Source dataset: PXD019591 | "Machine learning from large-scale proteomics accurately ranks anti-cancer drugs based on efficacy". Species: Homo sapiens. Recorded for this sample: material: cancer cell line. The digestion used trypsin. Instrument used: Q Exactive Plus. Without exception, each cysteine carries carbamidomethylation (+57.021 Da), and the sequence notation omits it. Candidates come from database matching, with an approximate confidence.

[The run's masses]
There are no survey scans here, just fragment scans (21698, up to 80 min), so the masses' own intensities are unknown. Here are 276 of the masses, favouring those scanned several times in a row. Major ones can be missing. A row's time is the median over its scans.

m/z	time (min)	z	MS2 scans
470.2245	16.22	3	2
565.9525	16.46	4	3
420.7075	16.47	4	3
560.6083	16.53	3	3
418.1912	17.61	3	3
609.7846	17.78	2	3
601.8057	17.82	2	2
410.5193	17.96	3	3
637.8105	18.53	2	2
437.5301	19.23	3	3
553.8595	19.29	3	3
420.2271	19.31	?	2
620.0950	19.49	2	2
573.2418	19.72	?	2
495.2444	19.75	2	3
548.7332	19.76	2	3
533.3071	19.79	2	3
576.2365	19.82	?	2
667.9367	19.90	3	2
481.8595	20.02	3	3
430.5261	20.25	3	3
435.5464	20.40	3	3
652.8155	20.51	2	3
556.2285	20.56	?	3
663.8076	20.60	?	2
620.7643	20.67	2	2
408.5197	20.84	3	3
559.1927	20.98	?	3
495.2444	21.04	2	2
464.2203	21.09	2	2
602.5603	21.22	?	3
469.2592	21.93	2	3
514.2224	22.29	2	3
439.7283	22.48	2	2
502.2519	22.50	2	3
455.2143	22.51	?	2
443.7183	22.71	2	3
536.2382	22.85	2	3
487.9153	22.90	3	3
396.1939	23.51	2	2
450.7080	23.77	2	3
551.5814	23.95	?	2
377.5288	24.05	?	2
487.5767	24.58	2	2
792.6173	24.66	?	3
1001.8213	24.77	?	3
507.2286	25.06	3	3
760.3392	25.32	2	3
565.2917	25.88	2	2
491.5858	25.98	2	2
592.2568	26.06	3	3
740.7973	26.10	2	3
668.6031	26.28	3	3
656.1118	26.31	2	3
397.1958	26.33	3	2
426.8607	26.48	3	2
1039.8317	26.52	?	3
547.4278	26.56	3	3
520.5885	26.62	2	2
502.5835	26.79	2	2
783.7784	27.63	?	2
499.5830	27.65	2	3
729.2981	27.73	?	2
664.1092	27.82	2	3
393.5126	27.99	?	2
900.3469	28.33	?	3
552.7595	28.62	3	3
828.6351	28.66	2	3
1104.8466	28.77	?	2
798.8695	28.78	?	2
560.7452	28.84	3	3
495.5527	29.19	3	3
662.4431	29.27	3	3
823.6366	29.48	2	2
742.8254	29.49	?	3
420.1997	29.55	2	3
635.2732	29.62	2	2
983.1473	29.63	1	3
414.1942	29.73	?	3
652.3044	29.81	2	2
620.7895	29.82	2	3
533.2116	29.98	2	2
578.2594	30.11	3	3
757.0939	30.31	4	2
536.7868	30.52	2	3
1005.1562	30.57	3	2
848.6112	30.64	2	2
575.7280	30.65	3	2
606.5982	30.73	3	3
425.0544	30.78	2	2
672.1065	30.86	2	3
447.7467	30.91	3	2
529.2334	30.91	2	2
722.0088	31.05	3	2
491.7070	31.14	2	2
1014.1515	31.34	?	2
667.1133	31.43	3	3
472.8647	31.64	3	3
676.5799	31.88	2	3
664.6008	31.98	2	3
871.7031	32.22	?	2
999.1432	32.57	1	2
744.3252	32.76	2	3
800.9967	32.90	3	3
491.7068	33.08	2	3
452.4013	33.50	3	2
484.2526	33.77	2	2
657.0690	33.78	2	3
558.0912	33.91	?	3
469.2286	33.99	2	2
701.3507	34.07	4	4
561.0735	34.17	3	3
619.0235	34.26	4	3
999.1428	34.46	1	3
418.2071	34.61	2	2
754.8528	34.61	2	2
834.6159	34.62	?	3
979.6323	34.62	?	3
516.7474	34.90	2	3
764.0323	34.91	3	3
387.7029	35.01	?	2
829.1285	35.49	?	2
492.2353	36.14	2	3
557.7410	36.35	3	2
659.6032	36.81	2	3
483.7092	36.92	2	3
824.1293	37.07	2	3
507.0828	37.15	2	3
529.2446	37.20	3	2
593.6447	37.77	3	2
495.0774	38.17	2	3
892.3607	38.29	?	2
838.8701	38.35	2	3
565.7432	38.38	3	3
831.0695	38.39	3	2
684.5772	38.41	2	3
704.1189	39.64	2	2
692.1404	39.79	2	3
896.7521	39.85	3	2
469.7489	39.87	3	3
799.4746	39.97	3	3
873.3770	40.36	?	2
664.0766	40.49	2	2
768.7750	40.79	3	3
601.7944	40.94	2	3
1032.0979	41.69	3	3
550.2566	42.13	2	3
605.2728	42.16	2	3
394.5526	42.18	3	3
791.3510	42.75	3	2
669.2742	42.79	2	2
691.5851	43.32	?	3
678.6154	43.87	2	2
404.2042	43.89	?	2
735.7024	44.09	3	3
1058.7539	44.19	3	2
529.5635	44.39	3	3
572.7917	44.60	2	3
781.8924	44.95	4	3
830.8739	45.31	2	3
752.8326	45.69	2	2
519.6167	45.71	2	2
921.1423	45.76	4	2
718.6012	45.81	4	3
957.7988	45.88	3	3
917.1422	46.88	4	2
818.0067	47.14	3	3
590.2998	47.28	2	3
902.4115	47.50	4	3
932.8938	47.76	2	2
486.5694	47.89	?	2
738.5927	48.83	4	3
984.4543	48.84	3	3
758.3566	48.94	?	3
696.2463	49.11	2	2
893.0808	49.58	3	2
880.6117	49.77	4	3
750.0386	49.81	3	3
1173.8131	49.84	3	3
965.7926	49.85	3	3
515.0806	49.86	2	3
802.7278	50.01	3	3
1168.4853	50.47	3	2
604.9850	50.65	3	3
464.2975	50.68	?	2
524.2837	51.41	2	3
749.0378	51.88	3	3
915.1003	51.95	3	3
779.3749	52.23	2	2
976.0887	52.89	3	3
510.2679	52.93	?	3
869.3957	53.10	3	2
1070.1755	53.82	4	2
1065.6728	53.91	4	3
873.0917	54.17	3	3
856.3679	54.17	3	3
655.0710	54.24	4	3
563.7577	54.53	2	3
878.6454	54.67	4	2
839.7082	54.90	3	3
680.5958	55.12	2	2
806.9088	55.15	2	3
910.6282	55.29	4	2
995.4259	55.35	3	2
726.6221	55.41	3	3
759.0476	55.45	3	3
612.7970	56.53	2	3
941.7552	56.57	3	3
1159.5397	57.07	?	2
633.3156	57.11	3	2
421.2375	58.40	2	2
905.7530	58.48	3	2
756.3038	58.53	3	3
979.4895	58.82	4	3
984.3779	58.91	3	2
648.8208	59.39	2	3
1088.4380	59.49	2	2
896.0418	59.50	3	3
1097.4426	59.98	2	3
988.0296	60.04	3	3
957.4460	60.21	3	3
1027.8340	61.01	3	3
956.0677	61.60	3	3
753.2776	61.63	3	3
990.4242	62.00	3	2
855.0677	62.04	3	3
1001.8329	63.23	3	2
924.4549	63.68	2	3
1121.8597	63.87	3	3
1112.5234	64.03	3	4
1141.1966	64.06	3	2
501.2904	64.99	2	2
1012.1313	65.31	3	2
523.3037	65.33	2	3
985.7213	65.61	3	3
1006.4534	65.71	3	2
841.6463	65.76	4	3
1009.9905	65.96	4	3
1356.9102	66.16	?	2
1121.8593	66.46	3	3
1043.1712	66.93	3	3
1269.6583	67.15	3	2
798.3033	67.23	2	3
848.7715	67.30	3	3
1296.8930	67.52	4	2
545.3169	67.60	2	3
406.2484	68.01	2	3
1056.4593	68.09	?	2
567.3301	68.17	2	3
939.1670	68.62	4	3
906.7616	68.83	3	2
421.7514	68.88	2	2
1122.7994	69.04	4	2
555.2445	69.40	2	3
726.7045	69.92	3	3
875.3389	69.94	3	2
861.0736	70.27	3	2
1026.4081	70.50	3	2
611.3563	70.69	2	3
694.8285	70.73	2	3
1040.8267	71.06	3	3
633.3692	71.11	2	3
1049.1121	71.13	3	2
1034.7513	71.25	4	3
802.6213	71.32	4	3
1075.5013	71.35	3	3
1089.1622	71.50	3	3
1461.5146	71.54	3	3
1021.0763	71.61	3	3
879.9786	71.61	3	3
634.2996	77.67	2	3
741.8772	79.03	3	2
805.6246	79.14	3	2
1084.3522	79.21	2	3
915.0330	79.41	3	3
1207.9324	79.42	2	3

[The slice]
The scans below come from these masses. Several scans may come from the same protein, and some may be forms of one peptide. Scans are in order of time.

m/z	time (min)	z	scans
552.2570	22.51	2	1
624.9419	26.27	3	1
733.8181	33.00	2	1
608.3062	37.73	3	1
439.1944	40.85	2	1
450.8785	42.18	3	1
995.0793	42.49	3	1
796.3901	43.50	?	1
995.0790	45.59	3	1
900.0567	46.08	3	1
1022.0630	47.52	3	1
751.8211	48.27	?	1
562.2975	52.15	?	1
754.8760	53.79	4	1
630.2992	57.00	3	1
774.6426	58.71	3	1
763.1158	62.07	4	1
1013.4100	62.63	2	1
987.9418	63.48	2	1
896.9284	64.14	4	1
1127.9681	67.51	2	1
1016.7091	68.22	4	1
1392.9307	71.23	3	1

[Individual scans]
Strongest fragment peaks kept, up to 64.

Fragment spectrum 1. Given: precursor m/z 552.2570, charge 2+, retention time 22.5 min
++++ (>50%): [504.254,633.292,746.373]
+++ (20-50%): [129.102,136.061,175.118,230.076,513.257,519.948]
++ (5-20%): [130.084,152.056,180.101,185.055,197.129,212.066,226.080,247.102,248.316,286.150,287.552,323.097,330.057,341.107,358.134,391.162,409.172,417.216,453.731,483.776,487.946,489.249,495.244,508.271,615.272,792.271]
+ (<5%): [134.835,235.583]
Best match: none found

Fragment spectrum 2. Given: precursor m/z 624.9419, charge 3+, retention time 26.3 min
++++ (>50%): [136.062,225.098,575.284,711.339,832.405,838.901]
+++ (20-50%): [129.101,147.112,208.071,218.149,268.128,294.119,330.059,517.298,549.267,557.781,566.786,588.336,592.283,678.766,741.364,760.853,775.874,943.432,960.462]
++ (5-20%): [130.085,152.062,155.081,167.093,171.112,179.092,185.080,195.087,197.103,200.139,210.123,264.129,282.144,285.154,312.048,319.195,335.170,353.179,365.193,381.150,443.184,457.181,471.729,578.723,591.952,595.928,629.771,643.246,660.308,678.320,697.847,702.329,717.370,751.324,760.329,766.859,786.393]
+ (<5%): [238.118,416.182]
Best match: SHS(+79.97)SPSLHQDEAPTTAK
Est. probability: 0.80
Other candidates: SHSS(+79.97)PSLHQDEAPTTAK, probability 0.15
The fragments leave the site open.
Protein: PH and SEC7 domain-containing protein 4 (PSD4, Q8NDX1)
Identified fragments (first sequence): b2+ 225.098, y8+ 832.405, y1-H2O+ 129.101, y5+ 517.298, y15-H3PO4++ 775.874, y10++ 549.267, p-H3PO4+++ 592.283, y9+ 960.462, y1+ 147.112, b3-H3PO4+ 294.119, y14++ 741.364, y6+ 588.336, y2+ 218.149, b9-H3PO4+ 943.432, b12++ 678.766, y13++ 697.847, b7-H3PO4+ 678.320, y1-NH3+ 130.085, a2+ 197.103, y7+ 717.370, b10++ 578.723, b12-H3PO4++ 629.771, b4-H3PO4+ 381.150, y16+++ 595.928, b8++ 457.181, y3+ 319.195, y9-H2O++ 471.729, y2-H2O+ 200.139, b11++ 643.246

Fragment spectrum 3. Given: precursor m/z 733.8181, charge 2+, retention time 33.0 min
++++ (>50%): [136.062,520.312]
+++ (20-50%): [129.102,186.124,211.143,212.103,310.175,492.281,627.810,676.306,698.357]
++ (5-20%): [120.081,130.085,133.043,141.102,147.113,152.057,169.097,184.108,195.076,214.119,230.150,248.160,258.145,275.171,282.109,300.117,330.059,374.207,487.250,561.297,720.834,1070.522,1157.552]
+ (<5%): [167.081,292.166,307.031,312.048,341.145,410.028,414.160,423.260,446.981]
Best match: NPSDSAVHS(+79.97)PFTK
Est. probability: 0.99
Other candidates: none close
Protein: Ubiquitin-associated protein 2-like (UBAP2L, Q14157)
Identified fragments: y6-H3PO4+ 698.357, y12-H3PO4++ 627.810, y4+ 492.281, y1-H2O+ 129.102, b2+ 212.103, y1+ 147.113, y2+ 248.160, y10-H3PO4+ 1070.522, y11-H3PO4+ 1157.552, b2-NH3+ 195.076, y5-H3PO4+ 561.297, b3-NH3+ 282.109, internal SAV 258.145, imm. F 120.081, y1-NH3+ 130.085, internal PSD 300.117, y2-H2O+ 230.150, a2+ 184.108, b4+ 414.160

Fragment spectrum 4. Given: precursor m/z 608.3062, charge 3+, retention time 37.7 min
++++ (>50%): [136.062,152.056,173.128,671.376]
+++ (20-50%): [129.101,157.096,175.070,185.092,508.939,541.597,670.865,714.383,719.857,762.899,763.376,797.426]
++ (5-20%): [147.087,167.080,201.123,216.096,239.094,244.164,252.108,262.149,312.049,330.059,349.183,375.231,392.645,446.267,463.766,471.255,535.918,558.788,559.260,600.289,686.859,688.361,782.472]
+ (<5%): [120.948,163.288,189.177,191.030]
Best match: SLPSSSQLKGS(+79.97)PQAISR
Est. probability: 0.99
Other candidates: none close
Protein: Protein ELYS (AHCTF1, Q8WYP5)
Identified fragments: a2+ 173.128, y6+ 671.376, y14-H3PO4++ 714.383, y14++ 763.376, y13++ 719.857, y8-H3PO4+ 797.426, internal PS-CO 157.096, y15-H3PO4++ 762.899, y15+++ 541.597, internal PS 185.092, y13-H3PO4++ 670.865, internal SS 175.070, b2+ 201.123, y4+ 446.267, internal PS-H2O 167.080, internal SQ 216.096, y2+ 262.149, b6+ 559.260, y3+ 375.231

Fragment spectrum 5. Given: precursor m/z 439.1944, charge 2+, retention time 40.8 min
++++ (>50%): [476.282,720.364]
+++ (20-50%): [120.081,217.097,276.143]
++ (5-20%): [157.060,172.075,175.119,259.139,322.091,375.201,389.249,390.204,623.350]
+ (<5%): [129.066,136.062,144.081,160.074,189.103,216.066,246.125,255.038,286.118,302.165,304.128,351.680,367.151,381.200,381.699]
Best match: SS(+79.97)FSITR
Est. probability: 0.60
Other candidates: S(+79.97)SFSITR, probability 0.40
The fragments leave the site open.
Protein: Thyroid hormone receptor-associated protein 3 (THRAP3, Q9Y2W1)
Identified fragments (first sequence): y4+ 476.282, imm. F 120.081, y3+ 389.249, y1+ 175.119, y2-NH3+ 259.139, y5+ 623.350, p-H3PO4++ 390.204, b2-H3PO4+ 157.060, b3-H3PO4+ 304.128, b2+ 255.038

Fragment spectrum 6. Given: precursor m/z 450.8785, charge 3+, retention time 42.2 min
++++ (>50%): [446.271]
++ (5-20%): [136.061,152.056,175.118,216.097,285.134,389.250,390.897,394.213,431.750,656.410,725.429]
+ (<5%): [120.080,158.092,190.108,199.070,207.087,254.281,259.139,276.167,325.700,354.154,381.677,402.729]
Best match: NEFHS(+79.97)PIGLTR
Est. probability: 0.99
Other candidates: none close
Protein: Myocyte-specific enhancer factor 2C (MEF2C, Q06413)
Identified fragments: y4+ 446.271, y1+ 175.118, y6+ 656.410, y7-H3PO4+ 725.429, y3+ 389.250, y8-H3PO4++ 431.750, a2+ 216.097, internal FH 285.134, y2+ 276.167, y1-NH3+ 158.092, imm. F 120.080, y2-NH3+ 259.139

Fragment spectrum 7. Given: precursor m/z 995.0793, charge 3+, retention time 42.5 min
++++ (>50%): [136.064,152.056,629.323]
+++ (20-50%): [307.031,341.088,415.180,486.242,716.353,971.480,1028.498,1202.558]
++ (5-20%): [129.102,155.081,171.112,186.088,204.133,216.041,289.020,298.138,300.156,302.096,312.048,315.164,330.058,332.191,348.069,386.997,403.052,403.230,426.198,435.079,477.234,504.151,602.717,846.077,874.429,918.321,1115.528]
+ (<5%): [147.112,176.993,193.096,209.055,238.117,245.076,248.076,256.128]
Best match: LGEDPYY(+79.97)TENGGGQGYSSGPGTSPEAQGK
Est. probability: 0.45
Other candidates: LGEDPY(+79.97)YTENGGGQGYSSGPGTSPEAQGK, probability 0.40; LGEDPYYT(+79.97)ENGGGQGYSSGPGTSPEAQGK, probability 0.10
The fragments leave the site open.
Protein: Hematopoietic progenitor cell antigen CD34 (CD34, P28906)
Identified fragments (first sequence): y6+ 629.323, y10+ 971.480, y7+ 716.353, y11+ 1028.498, y10++ 486.242, y13+ 1202.558, b4+ 415.180, y2+ 204.133, y12+ 1115.528, b7+ 918.321, y4+ 403.230, internal PYY(+79.97) 504.151, y9+ 874.429, y1-H2O+ 129.102, y3+ 332.191, y6++ 315.164, y10-H2O++ 477.234, internal GQ 186.088, b2+ 171.112, internal PEAQ 426.198, internal GED 302.096, imm. Y(ph) 216.041, internal PEA 298.138, internal GP 155.081, b3+ 300.156, internal PGT-H2O 238.117, internal PGT 256.128, y1+ 147.112, internal ED 245.076

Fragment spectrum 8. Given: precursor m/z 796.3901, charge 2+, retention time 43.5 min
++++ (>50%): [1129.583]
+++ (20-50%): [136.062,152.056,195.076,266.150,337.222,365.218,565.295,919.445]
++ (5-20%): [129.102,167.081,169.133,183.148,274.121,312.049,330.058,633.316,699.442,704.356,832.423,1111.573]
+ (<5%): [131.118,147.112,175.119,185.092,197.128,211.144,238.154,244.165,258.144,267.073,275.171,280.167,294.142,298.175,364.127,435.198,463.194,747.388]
Best match: VS(+79.97)PVPLSGAAAGTEQK
Est. probability: 0.99
Other candidates: none close
Protein: Zinc finger protein 462 (ZNF462, Q96JM2)
Identified fragments: y12+ 1129.583, y12++ 565.295, b4-H3PO4+ 365.218, y10+ 919.445, b3-H3PO4+ 266.150, y6+ 633.316, y9+ 832.423, internal PL-CO 183.148, y12-H2O+ 1111.573, internal PV-CO 169.133, y7+ 704.356, y1-H2O+ 129.102, a4+ 435.198, b4+ 463.194, internal PL 211.144, b2+ 267.073, internal PLS 298.175, b3+ 364.127, internal PV 197.128, y2-NH3+ 258.144, y1+ 147.112, y2+ 275.171, internal PLS-H2O 280.167

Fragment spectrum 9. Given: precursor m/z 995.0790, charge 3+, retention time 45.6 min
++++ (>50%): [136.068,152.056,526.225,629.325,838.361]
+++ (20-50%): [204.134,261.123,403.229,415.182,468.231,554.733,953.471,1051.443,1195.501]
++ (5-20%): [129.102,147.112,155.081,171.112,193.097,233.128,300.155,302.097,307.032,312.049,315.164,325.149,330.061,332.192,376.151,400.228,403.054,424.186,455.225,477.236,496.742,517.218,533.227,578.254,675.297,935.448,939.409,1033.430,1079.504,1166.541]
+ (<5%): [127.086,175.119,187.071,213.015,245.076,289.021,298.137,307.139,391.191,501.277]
Best match: LGEDPYYTENGGGQGYSSGPGTS(+79.97)PEAQGK
Est. probability: 0.90
Other candidates: LGEDPYYTENGGGQGYSSGPGT(+79.97)SPEAQGK, probability 0.10
The fragments leave the site open.
Protein: Hematopoietic progenitor cell antigen CD34 (CD34, P28906)
Identified fragments (first sequence): y6+ 629.325, b7+ 838.361, y10++ 526.225, y2+ 204.134, y10+ 1051.443, b4+ 415.182, y4+ 403.229, y10-H3PO4+ 953.471, y12+ 1195.501, y11++ 554.733, internal PY 261.123, b6+ 675.297, y1-H2O+ 129.102, y3+ 332.192, internal PYY 424.186, y6++ 315.164, y10-H3PO4++ 477.236, b2+ 171.112, y1+ 147.112, b3+ 300.155, b8+ 939.409, internal PY-CO 233.128, y10-H2O+ 1033.430, internal DPY 376.151, internal GED 302.097, y10-H2O++ 517.218, internal GP 155.081, internal GE 187.071, internal GP-CO 127.086, internal ED 245.076, internal PEA 298.137

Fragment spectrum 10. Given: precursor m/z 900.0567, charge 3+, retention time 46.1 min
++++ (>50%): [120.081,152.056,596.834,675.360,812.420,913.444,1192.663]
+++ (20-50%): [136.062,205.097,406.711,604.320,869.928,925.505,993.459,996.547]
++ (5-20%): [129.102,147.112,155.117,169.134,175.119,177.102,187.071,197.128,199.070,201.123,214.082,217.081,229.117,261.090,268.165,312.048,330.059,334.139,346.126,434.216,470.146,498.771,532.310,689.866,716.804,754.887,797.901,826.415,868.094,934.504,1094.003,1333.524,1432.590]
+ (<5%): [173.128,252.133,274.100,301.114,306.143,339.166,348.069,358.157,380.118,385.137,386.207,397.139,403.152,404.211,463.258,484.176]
Best match: LSS(+79.97)SGSNCSSGSEGEPVALHAGICVR
Est. probability: 0.50
Other candidates: LSSS(+79.97)GSNCSSGSEGEPVALHAGICVR, probability 0.35; LSSSGS(+79.97)NCSSGSEGEPVALHAGICVR, probability 0.05
The fragments leave the site open.
Protein: Ubiquitin carboxyl-terminal hydrolase 24 (USP24, Q9UPU5)
Identified fragments (first sequence): y11++ 596.834, y11+ 1192.663, y7+ 812.420, y6+ 675.360, y18++ 913.444, y5+ 604.320, y19++ 993.459, y17++ 869.928, y9+ 996.547, y8+ 925.505, y7++ 406.711, y13++ 689.866, y16++ 826.415, y9++ 498.771, internal EG 187.071, internal SE 217.081, y1+ 175.119, y15++ 797.901, y3+ 434.216, b2+ 201.123, y21++ 1094.003, internal PVA 268.165, internal PV 197.128, internal PV-CO 169.134, internal SE-H2O 199.070, y8++ 463.258, a2+ 173.128

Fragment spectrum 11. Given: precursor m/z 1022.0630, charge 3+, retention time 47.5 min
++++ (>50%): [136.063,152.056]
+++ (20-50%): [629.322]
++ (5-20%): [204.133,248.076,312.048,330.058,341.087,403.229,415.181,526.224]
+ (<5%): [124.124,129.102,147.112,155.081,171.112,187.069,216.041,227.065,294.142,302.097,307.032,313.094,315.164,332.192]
Best match: LGEDPY(+79.97)YTEN(+0.98)GGGQGYSSGPGT(+79.97)SPEAQGK
Est. probability: 0.30
Other candidates: LGEDPYYTENGGGQGYS(+79.97)SGPGTS(+79.97)PEAQGK isolated at M+1, probability 0.15; LGEDPYYTENGGGQGYSS(+79.97)GPGTS(+79.97)PEAQGK isolated at M+1, probability 0.10; LGEDPYYT(+79.97)ENGGGQGYSSGPGTS(+79.97)PEAQGK isolated at M+1, probability 0.05
Protein: Hematopoietic progenitor cell antigen CD34 (CD34, P28906), if the peptide is right
Identified fragments (first sequence): y6+ 629.322, y10++ 526.224, y2+ 204.133, y4+ 403.229, b4+ 415.181, y1-H2O+ 129.102, y1+ 147.112, y3+ 332.192, b2+ 171.112, internal GED 302.097, imm. Y(ph) 216.041, y6++ 315.164

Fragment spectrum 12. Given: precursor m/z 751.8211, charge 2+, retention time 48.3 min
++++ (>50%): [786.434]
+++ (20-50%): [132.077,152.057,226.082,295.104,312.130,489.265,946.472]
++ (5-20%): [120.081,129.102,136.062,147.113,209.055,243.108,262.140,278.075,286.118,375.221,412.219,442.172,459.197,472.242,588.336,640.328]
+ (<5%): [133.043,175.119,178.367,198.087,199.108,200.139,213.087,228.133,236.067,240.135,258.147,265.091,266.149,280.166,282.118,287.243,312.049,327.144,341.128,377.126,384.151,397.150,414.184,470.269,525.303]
Best match: NQS(+79.97)FCPTVNLDK
Est. probability: 0.99
Other candidates: none close
Protein: Large ribosomal subunit protein uL15 (RPL27A, P46776)
Identified fragments: y7+ 786.434, b3-H3PO4+ 312.130, y4+ 489.265, y8+ 946.472, b2-NH3+ 226.082, y1-H2O+ 129.102, y2+ 262.140, b2+ 243.108, y3+ 375.221, y5+ 588.336, internal PTVN 412.219, y1+ 147.113, internal PTVNLD 640.328, b4-H3PO4+ 459.197, imm. F 120.081, y4-NH3+ 472.242, internal PTVNL 525.303, imm. C(cam) 133.043, internal NL 228.133, internal PT 199.108, internal NL-CO 200.139

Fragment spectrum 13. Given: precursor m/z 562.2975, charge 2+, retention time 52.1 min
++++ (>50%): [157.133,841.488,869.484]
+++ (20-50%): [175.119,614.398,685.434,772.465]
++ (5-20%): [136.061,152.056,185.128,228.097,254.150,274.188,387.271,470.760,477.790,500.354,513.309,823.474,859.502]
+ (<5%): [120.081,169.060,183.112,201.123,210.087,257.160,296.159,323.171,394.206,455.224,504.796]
Best match: AIS(+79.97)SANLLVR
Est. probability: 0.99
Other candidates: none close
Protein: Echinoderm microtubule-associated protein-like 3 (EML3, Q32P44)
Identified fragments: y8-H3PO4+ 841.488, a2+ 157.133, y5+ 614.398, y7+ 772.465, y6+ 685.434, y1+ 175.119, y3+ 387.271, y4+ 500.354, y9-H3PO4++ 477.790, b2+ 185.128, y2+ 274.188, p-H3PO4++ 513.309, b3-H3PO4+ 254.150, y2-NH3+ 257.160

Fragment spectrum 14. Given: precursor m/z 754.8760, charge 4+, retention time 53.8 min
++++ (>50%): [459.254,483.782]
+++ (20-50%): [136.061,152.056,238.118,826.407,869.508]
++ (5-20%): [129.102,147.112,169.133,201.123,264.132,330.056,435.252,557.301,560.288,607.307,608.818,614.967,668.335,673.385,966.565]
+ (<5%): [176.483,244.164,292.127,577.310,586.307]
Best match: S(+79.97)APTTLYLVHTDHAYQATPPVTIPGSAK
Est. probability: 0.30
Other candidates: SAPTTLYLVHTDHAYQAT(+79.97)PPVTIPGSAK, probability 0.10; SAPTTLY(+79.97)LVHTDHAYQATPPVTIPGSAK, probability 0.05; SAPTTLYLVHTDHAY(+79.97)QATPPVTIPGSAK, probability 0.05
The fragments leave the site open.
Protein: Zinc finger protein 704 (ZNF704, Q6ZNC4), if the peptide is right
Identified fragments (first sequence): y10++ 483.782, y5+ 459.254, y9+ 869.508, b3-H3PO4+ 238.118, y10+ 966.565, internal YQ-CO 264.132, y7+ 673.385, y9++ 435.252, y1-H2O+ 129.102, y2-NH3+ 201.123, y1+ 147.112, internal YQ 292.127

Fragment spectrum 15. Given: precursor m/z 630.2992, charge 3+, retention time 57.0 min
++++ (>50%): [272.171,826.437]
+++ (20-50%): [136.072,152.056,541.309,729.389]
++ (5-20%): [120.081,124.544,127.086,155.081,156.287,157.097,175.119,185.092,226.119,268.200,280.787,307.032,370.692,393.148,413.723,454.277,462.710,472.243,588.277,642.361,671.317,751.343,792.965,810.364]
Best match: GPASQFYITPSTSLS(+79.97)PR
Est. probability: 0.98
Other candidates: none close
Protein: YLP motif-containing protein 1 (YLPM1, P49750)
Identified fragments: y8-H3PO4+ 826.437, y2+ 272.171, y7-H3PO4+ 729.389, y5-H3PO4+ 541.309, y6-H3PO4+ 642.361, y1+ 175.119, b6+ 588.277, b2+ 155.081, y4-H3PO4+ 454.277, y8++ 462.710, internal PS-CO 157.097, b7+ 751.343, y8-H3PO4++ 413.723, b3+ 226.119, internal PS 185.092, a2+ 127.086, imm. F 120.081

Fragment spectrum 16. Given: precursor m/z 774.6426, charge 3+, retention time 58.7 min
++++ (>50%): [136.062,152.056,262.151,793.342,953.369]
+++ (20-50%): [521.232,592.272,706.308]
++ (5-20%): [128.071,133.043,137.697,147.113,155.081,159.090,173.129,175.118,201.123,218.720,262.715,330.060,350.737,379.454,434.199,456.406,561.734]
Best match: GPGS(+79.97)WWTSTESLCSNASGDSR
Est. probability: 0.25
Other candidates: GPGSWWTSTES(+79.97)LCSNASGDSR, probability 0.20; GPGSWWTS(+79.97)TESLCSNASGDSR, probability 0.20; GPGSWWT(+79.97)STESLCSNASGDSR, probability 0.10
The fragments leave the site open.
Protein: KN motif and ankyrin repeat domain-containing protein 2 (KANK2, Q63ZY3), if the peptide is right
Identified fragments (first sequence): y8+ 793.342, y9+ 953.369, y2+ 262.151, y5+ 521.232, y6+ 592.272, y7+ 706.308, internal SL 201.123, imm. C(cam) 133.043, internal SL-CO 173.129, imm. W 159.090, y1+ 175.118, y4+ 434.199, b2+ 155.081

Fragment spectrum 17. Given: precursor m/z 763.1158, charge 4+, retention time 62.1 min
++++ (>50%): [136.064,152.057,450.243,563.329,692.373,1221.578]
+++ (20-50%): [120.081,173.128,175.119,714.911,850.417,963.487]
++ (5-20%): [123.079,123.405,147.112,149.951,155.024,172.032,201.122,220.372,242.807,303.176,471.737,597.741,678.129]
Best match: no reliable match

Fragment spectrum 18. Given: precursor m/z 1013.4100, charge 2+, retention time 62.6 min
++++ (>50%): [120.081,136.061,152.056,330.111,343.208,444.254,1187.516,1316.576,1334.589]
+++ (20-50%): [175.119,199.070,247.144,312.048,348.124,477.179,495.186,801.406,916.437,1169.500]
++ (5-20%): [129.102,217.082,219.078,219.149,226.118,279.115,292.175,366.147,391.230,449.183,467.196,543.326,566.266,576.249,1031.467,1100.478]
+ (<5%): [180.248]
Best match: ESMFVFSS(+79.97)DDEEVTPAR
Est. probability: 0.85
Other candidates: ESMFVFS(+79.97)SDDEEVTPAR, probability 0.10
The fragments leave the site open.
Protein: Sestrin-1 (SESN1, Q9Y6P5)
Identified fragments (first sequence): y3+ 343.208, y12-H3PO4+ 1334.589, y4+ 444.254, y11-H3PO4+ 1187.516, imm. F 120.081, b3-H2O+ 330.111, b4-H2O+ 477.179, y1+ 175.119, b3+ 348.124, y7+ 801.406, y8+ 916.437, b2-H2O+ 199.070, internal FV 247.144, b4+ 495.186, y10-H3PO4+ 1100.478, a4+ 467.196, y5+ 543.326, internal FV-CO 219.149, y9+ 1031.467, internal MF 279.115, internal SMF 366.147, b2+ 217.082, b5-H2O+ 576.249, internal SM 219.078

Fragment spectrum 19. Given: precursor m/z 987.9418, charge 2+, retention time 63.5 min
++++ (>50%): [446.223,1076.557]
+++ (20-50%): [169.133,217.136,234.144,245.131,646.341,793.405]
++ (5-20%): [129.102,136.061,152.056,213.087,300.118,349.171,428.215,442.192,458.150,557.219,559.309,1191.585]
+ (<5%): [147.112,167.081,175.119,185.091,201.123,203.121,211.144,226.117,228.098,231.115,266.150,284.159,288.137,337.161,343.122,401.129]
Best match: IMVGS(+79.97)TDDPSVFSLPDSK
Est. probability: 0.55
Other candidates: IMVGST(+79.97)DDPSVFSLPDSK, probability 0.40
The fragments leave the site open.
Protein: 5'-AMP-activated protein kinase subunit beta-2 (PRKAB2, O43741)
Identified fragments (first sequence): y4+ 446.223, y10+ 1076.557, y2+ 234.144, a2+ 217.136, b2+ 245.131, y7+ 793.405, y6+ 646.341, y11+ 1191.585, y5+ 559.309, y4-H2O+ 428.215, internal DPS 300.118, y1-H2O+ 129.102, y3+ 349.171, internal DP 213.087, internal PSV-H2O 266.150, internal MV 231.115, y1+ 147.112, internal PSV 284.159, internal PS 185.091, internal SL 201.123, internal LP 211.144, internal PS-H2O 167.081, internal MVG 288.137, internal MV-CO 203.121

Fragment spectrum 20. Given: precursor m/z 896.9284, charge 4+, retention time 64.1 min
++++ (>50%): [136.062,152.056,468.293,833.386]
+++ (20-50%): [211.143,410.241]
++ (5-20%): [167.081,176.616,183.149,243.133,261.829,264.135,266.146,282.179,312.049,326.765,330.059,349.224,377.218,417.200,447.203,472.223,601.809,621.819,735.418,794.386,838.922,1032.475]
Best match: GSVPS(+79.97)PSPRPQALDATQVPS(+79.97)PLPLAQPST(+79.97)PPVR
Est. probability: 0.15
Other candidates: GSVPS(+79.97)PS(+79.97)PRPQALDATQVPSPLPLAQPST(+79.97)PPVR, probability 0.10; GSVPSPS(+79.97)PRPQALDATQVPS(+79.97)PLPLAQPST(+79.97)PPVR, probability 0.05; GSVPS(+79.97)PSPRPQALDATQVPS(+79.97)PLPLAQPS(+79.97)TPPVR, probability 0.05
The fragments leave the site open.
Protein: Mediator of RNA polymerase II transcription subunit 26 (MED26, O95402), if the peptide is right
Identified fragments (first sequence): y4+ 468.293, y7+ 833.386, internal PQAL 410.241, y9+ 1032.475, y11++ 621.819, y7-H3PO4+ 735.418, y7++ 417.200, internal PLA 282.179, y8-H2O++ 472.223

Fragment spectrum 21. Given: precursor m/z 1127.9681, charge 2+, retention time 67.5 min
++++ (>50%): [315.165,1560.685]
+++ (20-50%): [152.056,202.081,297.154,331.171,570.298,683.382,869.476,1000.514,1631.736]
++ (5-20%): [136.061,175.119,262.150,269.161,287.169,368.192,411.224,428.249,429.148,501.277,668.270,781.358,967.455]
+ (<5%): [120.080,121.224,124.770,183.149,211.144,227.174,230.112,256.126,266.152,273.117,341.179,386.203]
Best match: NSLLAGGDDDTMSVIS(+79.97)GIS(+79.97)SR
Est. probability: 0.85
Other candidates: NSLLAGGDDDTMSVIS(+79.97)GISS(+79.97)R, probability 0.10
The fragments leave the site open.
Protein: Cohesin subunit SA-2 (STAG2, Q8N3U4)
Identified fragments (first sequence): b3+ 315.165, b2+ 202.081, y3-H3PO4+ 331.171, b3-H2O+ 297.154, y6-H3PO4+ 668.270, b4+ 428.249, y5-H3PO4+ 501.277, a3+ 287.169, y9-H3PO4+ 967.455, y2+ 262.150, y7-H3PO4+ 781.358, y3+ 429.148, y1+ 175.119, b4-NH3+ 411.224, internal LL 227.174

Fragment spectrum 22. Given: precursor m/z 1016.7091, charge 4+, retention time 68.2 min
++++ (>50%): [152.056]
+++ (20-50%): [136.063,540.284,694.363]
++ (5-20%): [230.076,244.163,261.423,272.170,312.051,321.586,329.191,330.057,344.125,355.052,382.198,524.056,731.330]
Best match: NDINEAVALLTNERPGLDYGGYEPMDSGGGPS(+79.97)PGPGGGPR
Est. probability: 0.45
Other candidates: NDINEAVALLTNERPGLDYGGYEPMDS(+79.97)GGGPSPGPGGGPR, probability 0.10
The fragments leave the site open.
Protein: Ubiquitin carboxyl-terminal hydrolase 24 (USP24, Q9UPU5), if the peptide is right
Identified fragments (first sequence): y8+ 694.363, y6+ 540.284, b2+ 230.076, y17-H3PO4++ 731.330, internal PMD 344.125, y2+ 272.170, y3+ 329.191, y9-H3PO4++ 382.198

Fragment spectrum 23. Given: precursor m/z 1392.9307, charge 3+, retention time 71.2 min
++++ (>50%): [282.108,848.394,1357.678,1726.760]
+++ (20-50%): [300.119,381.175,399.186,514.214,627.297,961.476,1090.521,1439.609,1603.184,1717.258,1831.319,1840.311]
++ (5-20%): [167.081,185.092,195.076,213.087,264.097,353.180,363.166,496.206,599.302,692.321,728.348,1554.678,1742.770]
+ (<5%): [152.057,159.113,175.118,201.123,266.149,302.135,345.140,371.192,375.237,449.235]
Best match: DPSVDITQDLVDESEEERFDDMSS(+79.97)PGLELPSCELSR
Est. probability: 0.65
Other candidates: DPSVDITQDLVDESEEERFDDMS(+79.97)SPGLELPSCELSR, probability 0.10; DPSVDITQDLVDES(+79.97)EEERFDDMSSPGLELPSCELSR, probability 0.10
The fragments leave the site open.
Protein: Serine/threonine-protein phosphatase 4 regulatory subunit 3A (PPP4R3A, Q6IN85)
Identified fragments (first sequence): y12+ 1357.678, y7+ 848.394, b3-H2O+ 282.108, y30-H3PO4++ 1726.760, b5+ 514.214, y8+ 961.476, b6+ 627.297, b4+ 399.186, b3+ 300.119, b4-H2O+ 381.175, y9+ 1090.521, y27-H3PO4++ 1554.678, b2+ 213.087, a2+ 185.092, b7+ 728.348, a6+ 599.302, b2-H2O+ 195.076, b5-H2O+ 496.206, internal SVD 302.135, internal LS 201.123, a4+ 371.192, y3+ 375.237, internal TQD 345.140, y1+ 175.118

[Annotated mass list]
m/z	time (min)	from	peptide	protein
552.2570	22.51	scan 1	no label	-
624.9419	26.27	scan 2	SHS(+79.97)SPSLHQDEAPTTAK (site uncertain)	PSD4
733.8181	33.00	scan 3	NPSDSAVHS(+79.97)PFTK	UBAP2L
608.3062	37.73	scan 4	SLPSSSQLKGS(+79.97)PQAISR	AHCTF1
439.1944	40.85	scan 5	SS(+79.97)FSITR (site uncertain)	THRAP3
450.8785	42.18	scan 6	NEFHS(+79.97)PIGLTR	MEF2C
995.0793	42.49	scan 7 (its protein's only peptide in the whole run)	LGEDPYY(+79.97)TENGGGQGYSSGPGTSPEAQGK (site uncertain)	CD34 (rests on one peptide)
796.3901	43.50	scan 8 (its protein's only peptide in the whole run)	VS(+79.97)PVPLSGAAAGTEQK	ZNF462 (rests on one peptide)
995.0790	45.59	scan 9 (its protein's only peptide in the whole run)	LGEDPYYTENGGGQGYSSGPGTS(+79.97)PEAQGK (site uncertain)	CD34 (rests on one peptide)
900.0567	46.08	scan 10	LSS(+79.97)SGSNCSSGSEGEPVALHAGICVR (site uncertain)	USP24
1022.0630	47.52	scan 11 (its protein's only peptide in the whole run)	LGEDPY(+79.97)YTEN(+0.98)GGGQGYSSGPGT(+79.97)SPEAQGK (only a guess)	CD34, if the peptide is right (rests on one peptide)
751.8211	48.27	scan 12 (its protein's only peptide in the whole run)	NQS(+79.97)FCPTVNLDK	RPL27A (rests on one peptide)
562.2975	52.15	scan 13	AIS(+79.97)SANLLVR	EML3
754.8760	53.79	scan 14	S(+79.97)APTTLYLVHTDHAYQATPPVTIPGSAK (only a guess)	ZNF704, if the peptide is right
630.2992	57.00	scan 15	GPASQFYITPSTSLS(+79.97)PR	YLPM1
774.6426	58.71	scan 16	GPGS(+79.97)WWTSTESLCSNASGDSR (only a guess)	KANK2, if the peptide is right
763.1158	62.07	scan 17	no label	-
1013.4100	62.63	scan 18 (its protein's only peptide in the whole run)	ESMFVFSS(+79.97)DDEEVTPAR (site uncertain)	SESN1 (rests on one peptide)
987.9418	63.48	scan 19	IMVGS(+79.97)TDDPSVFSLPDSK (site uncertain)	PRKAB2
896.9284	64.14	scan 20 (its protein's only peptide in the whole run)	GSVPS(+79.97)PSPRPQALDATQVPS(+79.97)PLPLAQPST(+79.97)PPVR (only a guess)	MED26, if the peptide is right (rests on one peptide)
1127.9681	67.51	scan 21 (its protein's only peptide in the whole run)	NSLLAGGDDDTMSVIS(+79.97)GIS(+79.97)SR (site uncertain)	STAG2 (rests on one peptide)
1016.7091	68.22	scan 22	NDINEAVALLTNERPGLDYGGYEPMDSGGGPS(+79.97)PGPGGGPR (only a guess)	USP24, if the peptide is right
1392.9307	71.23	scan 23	DPSVDITQDLVDESEEERFDDMSS(+79.97)PGLELPSCELSR (site uncertain)	PPP4R3A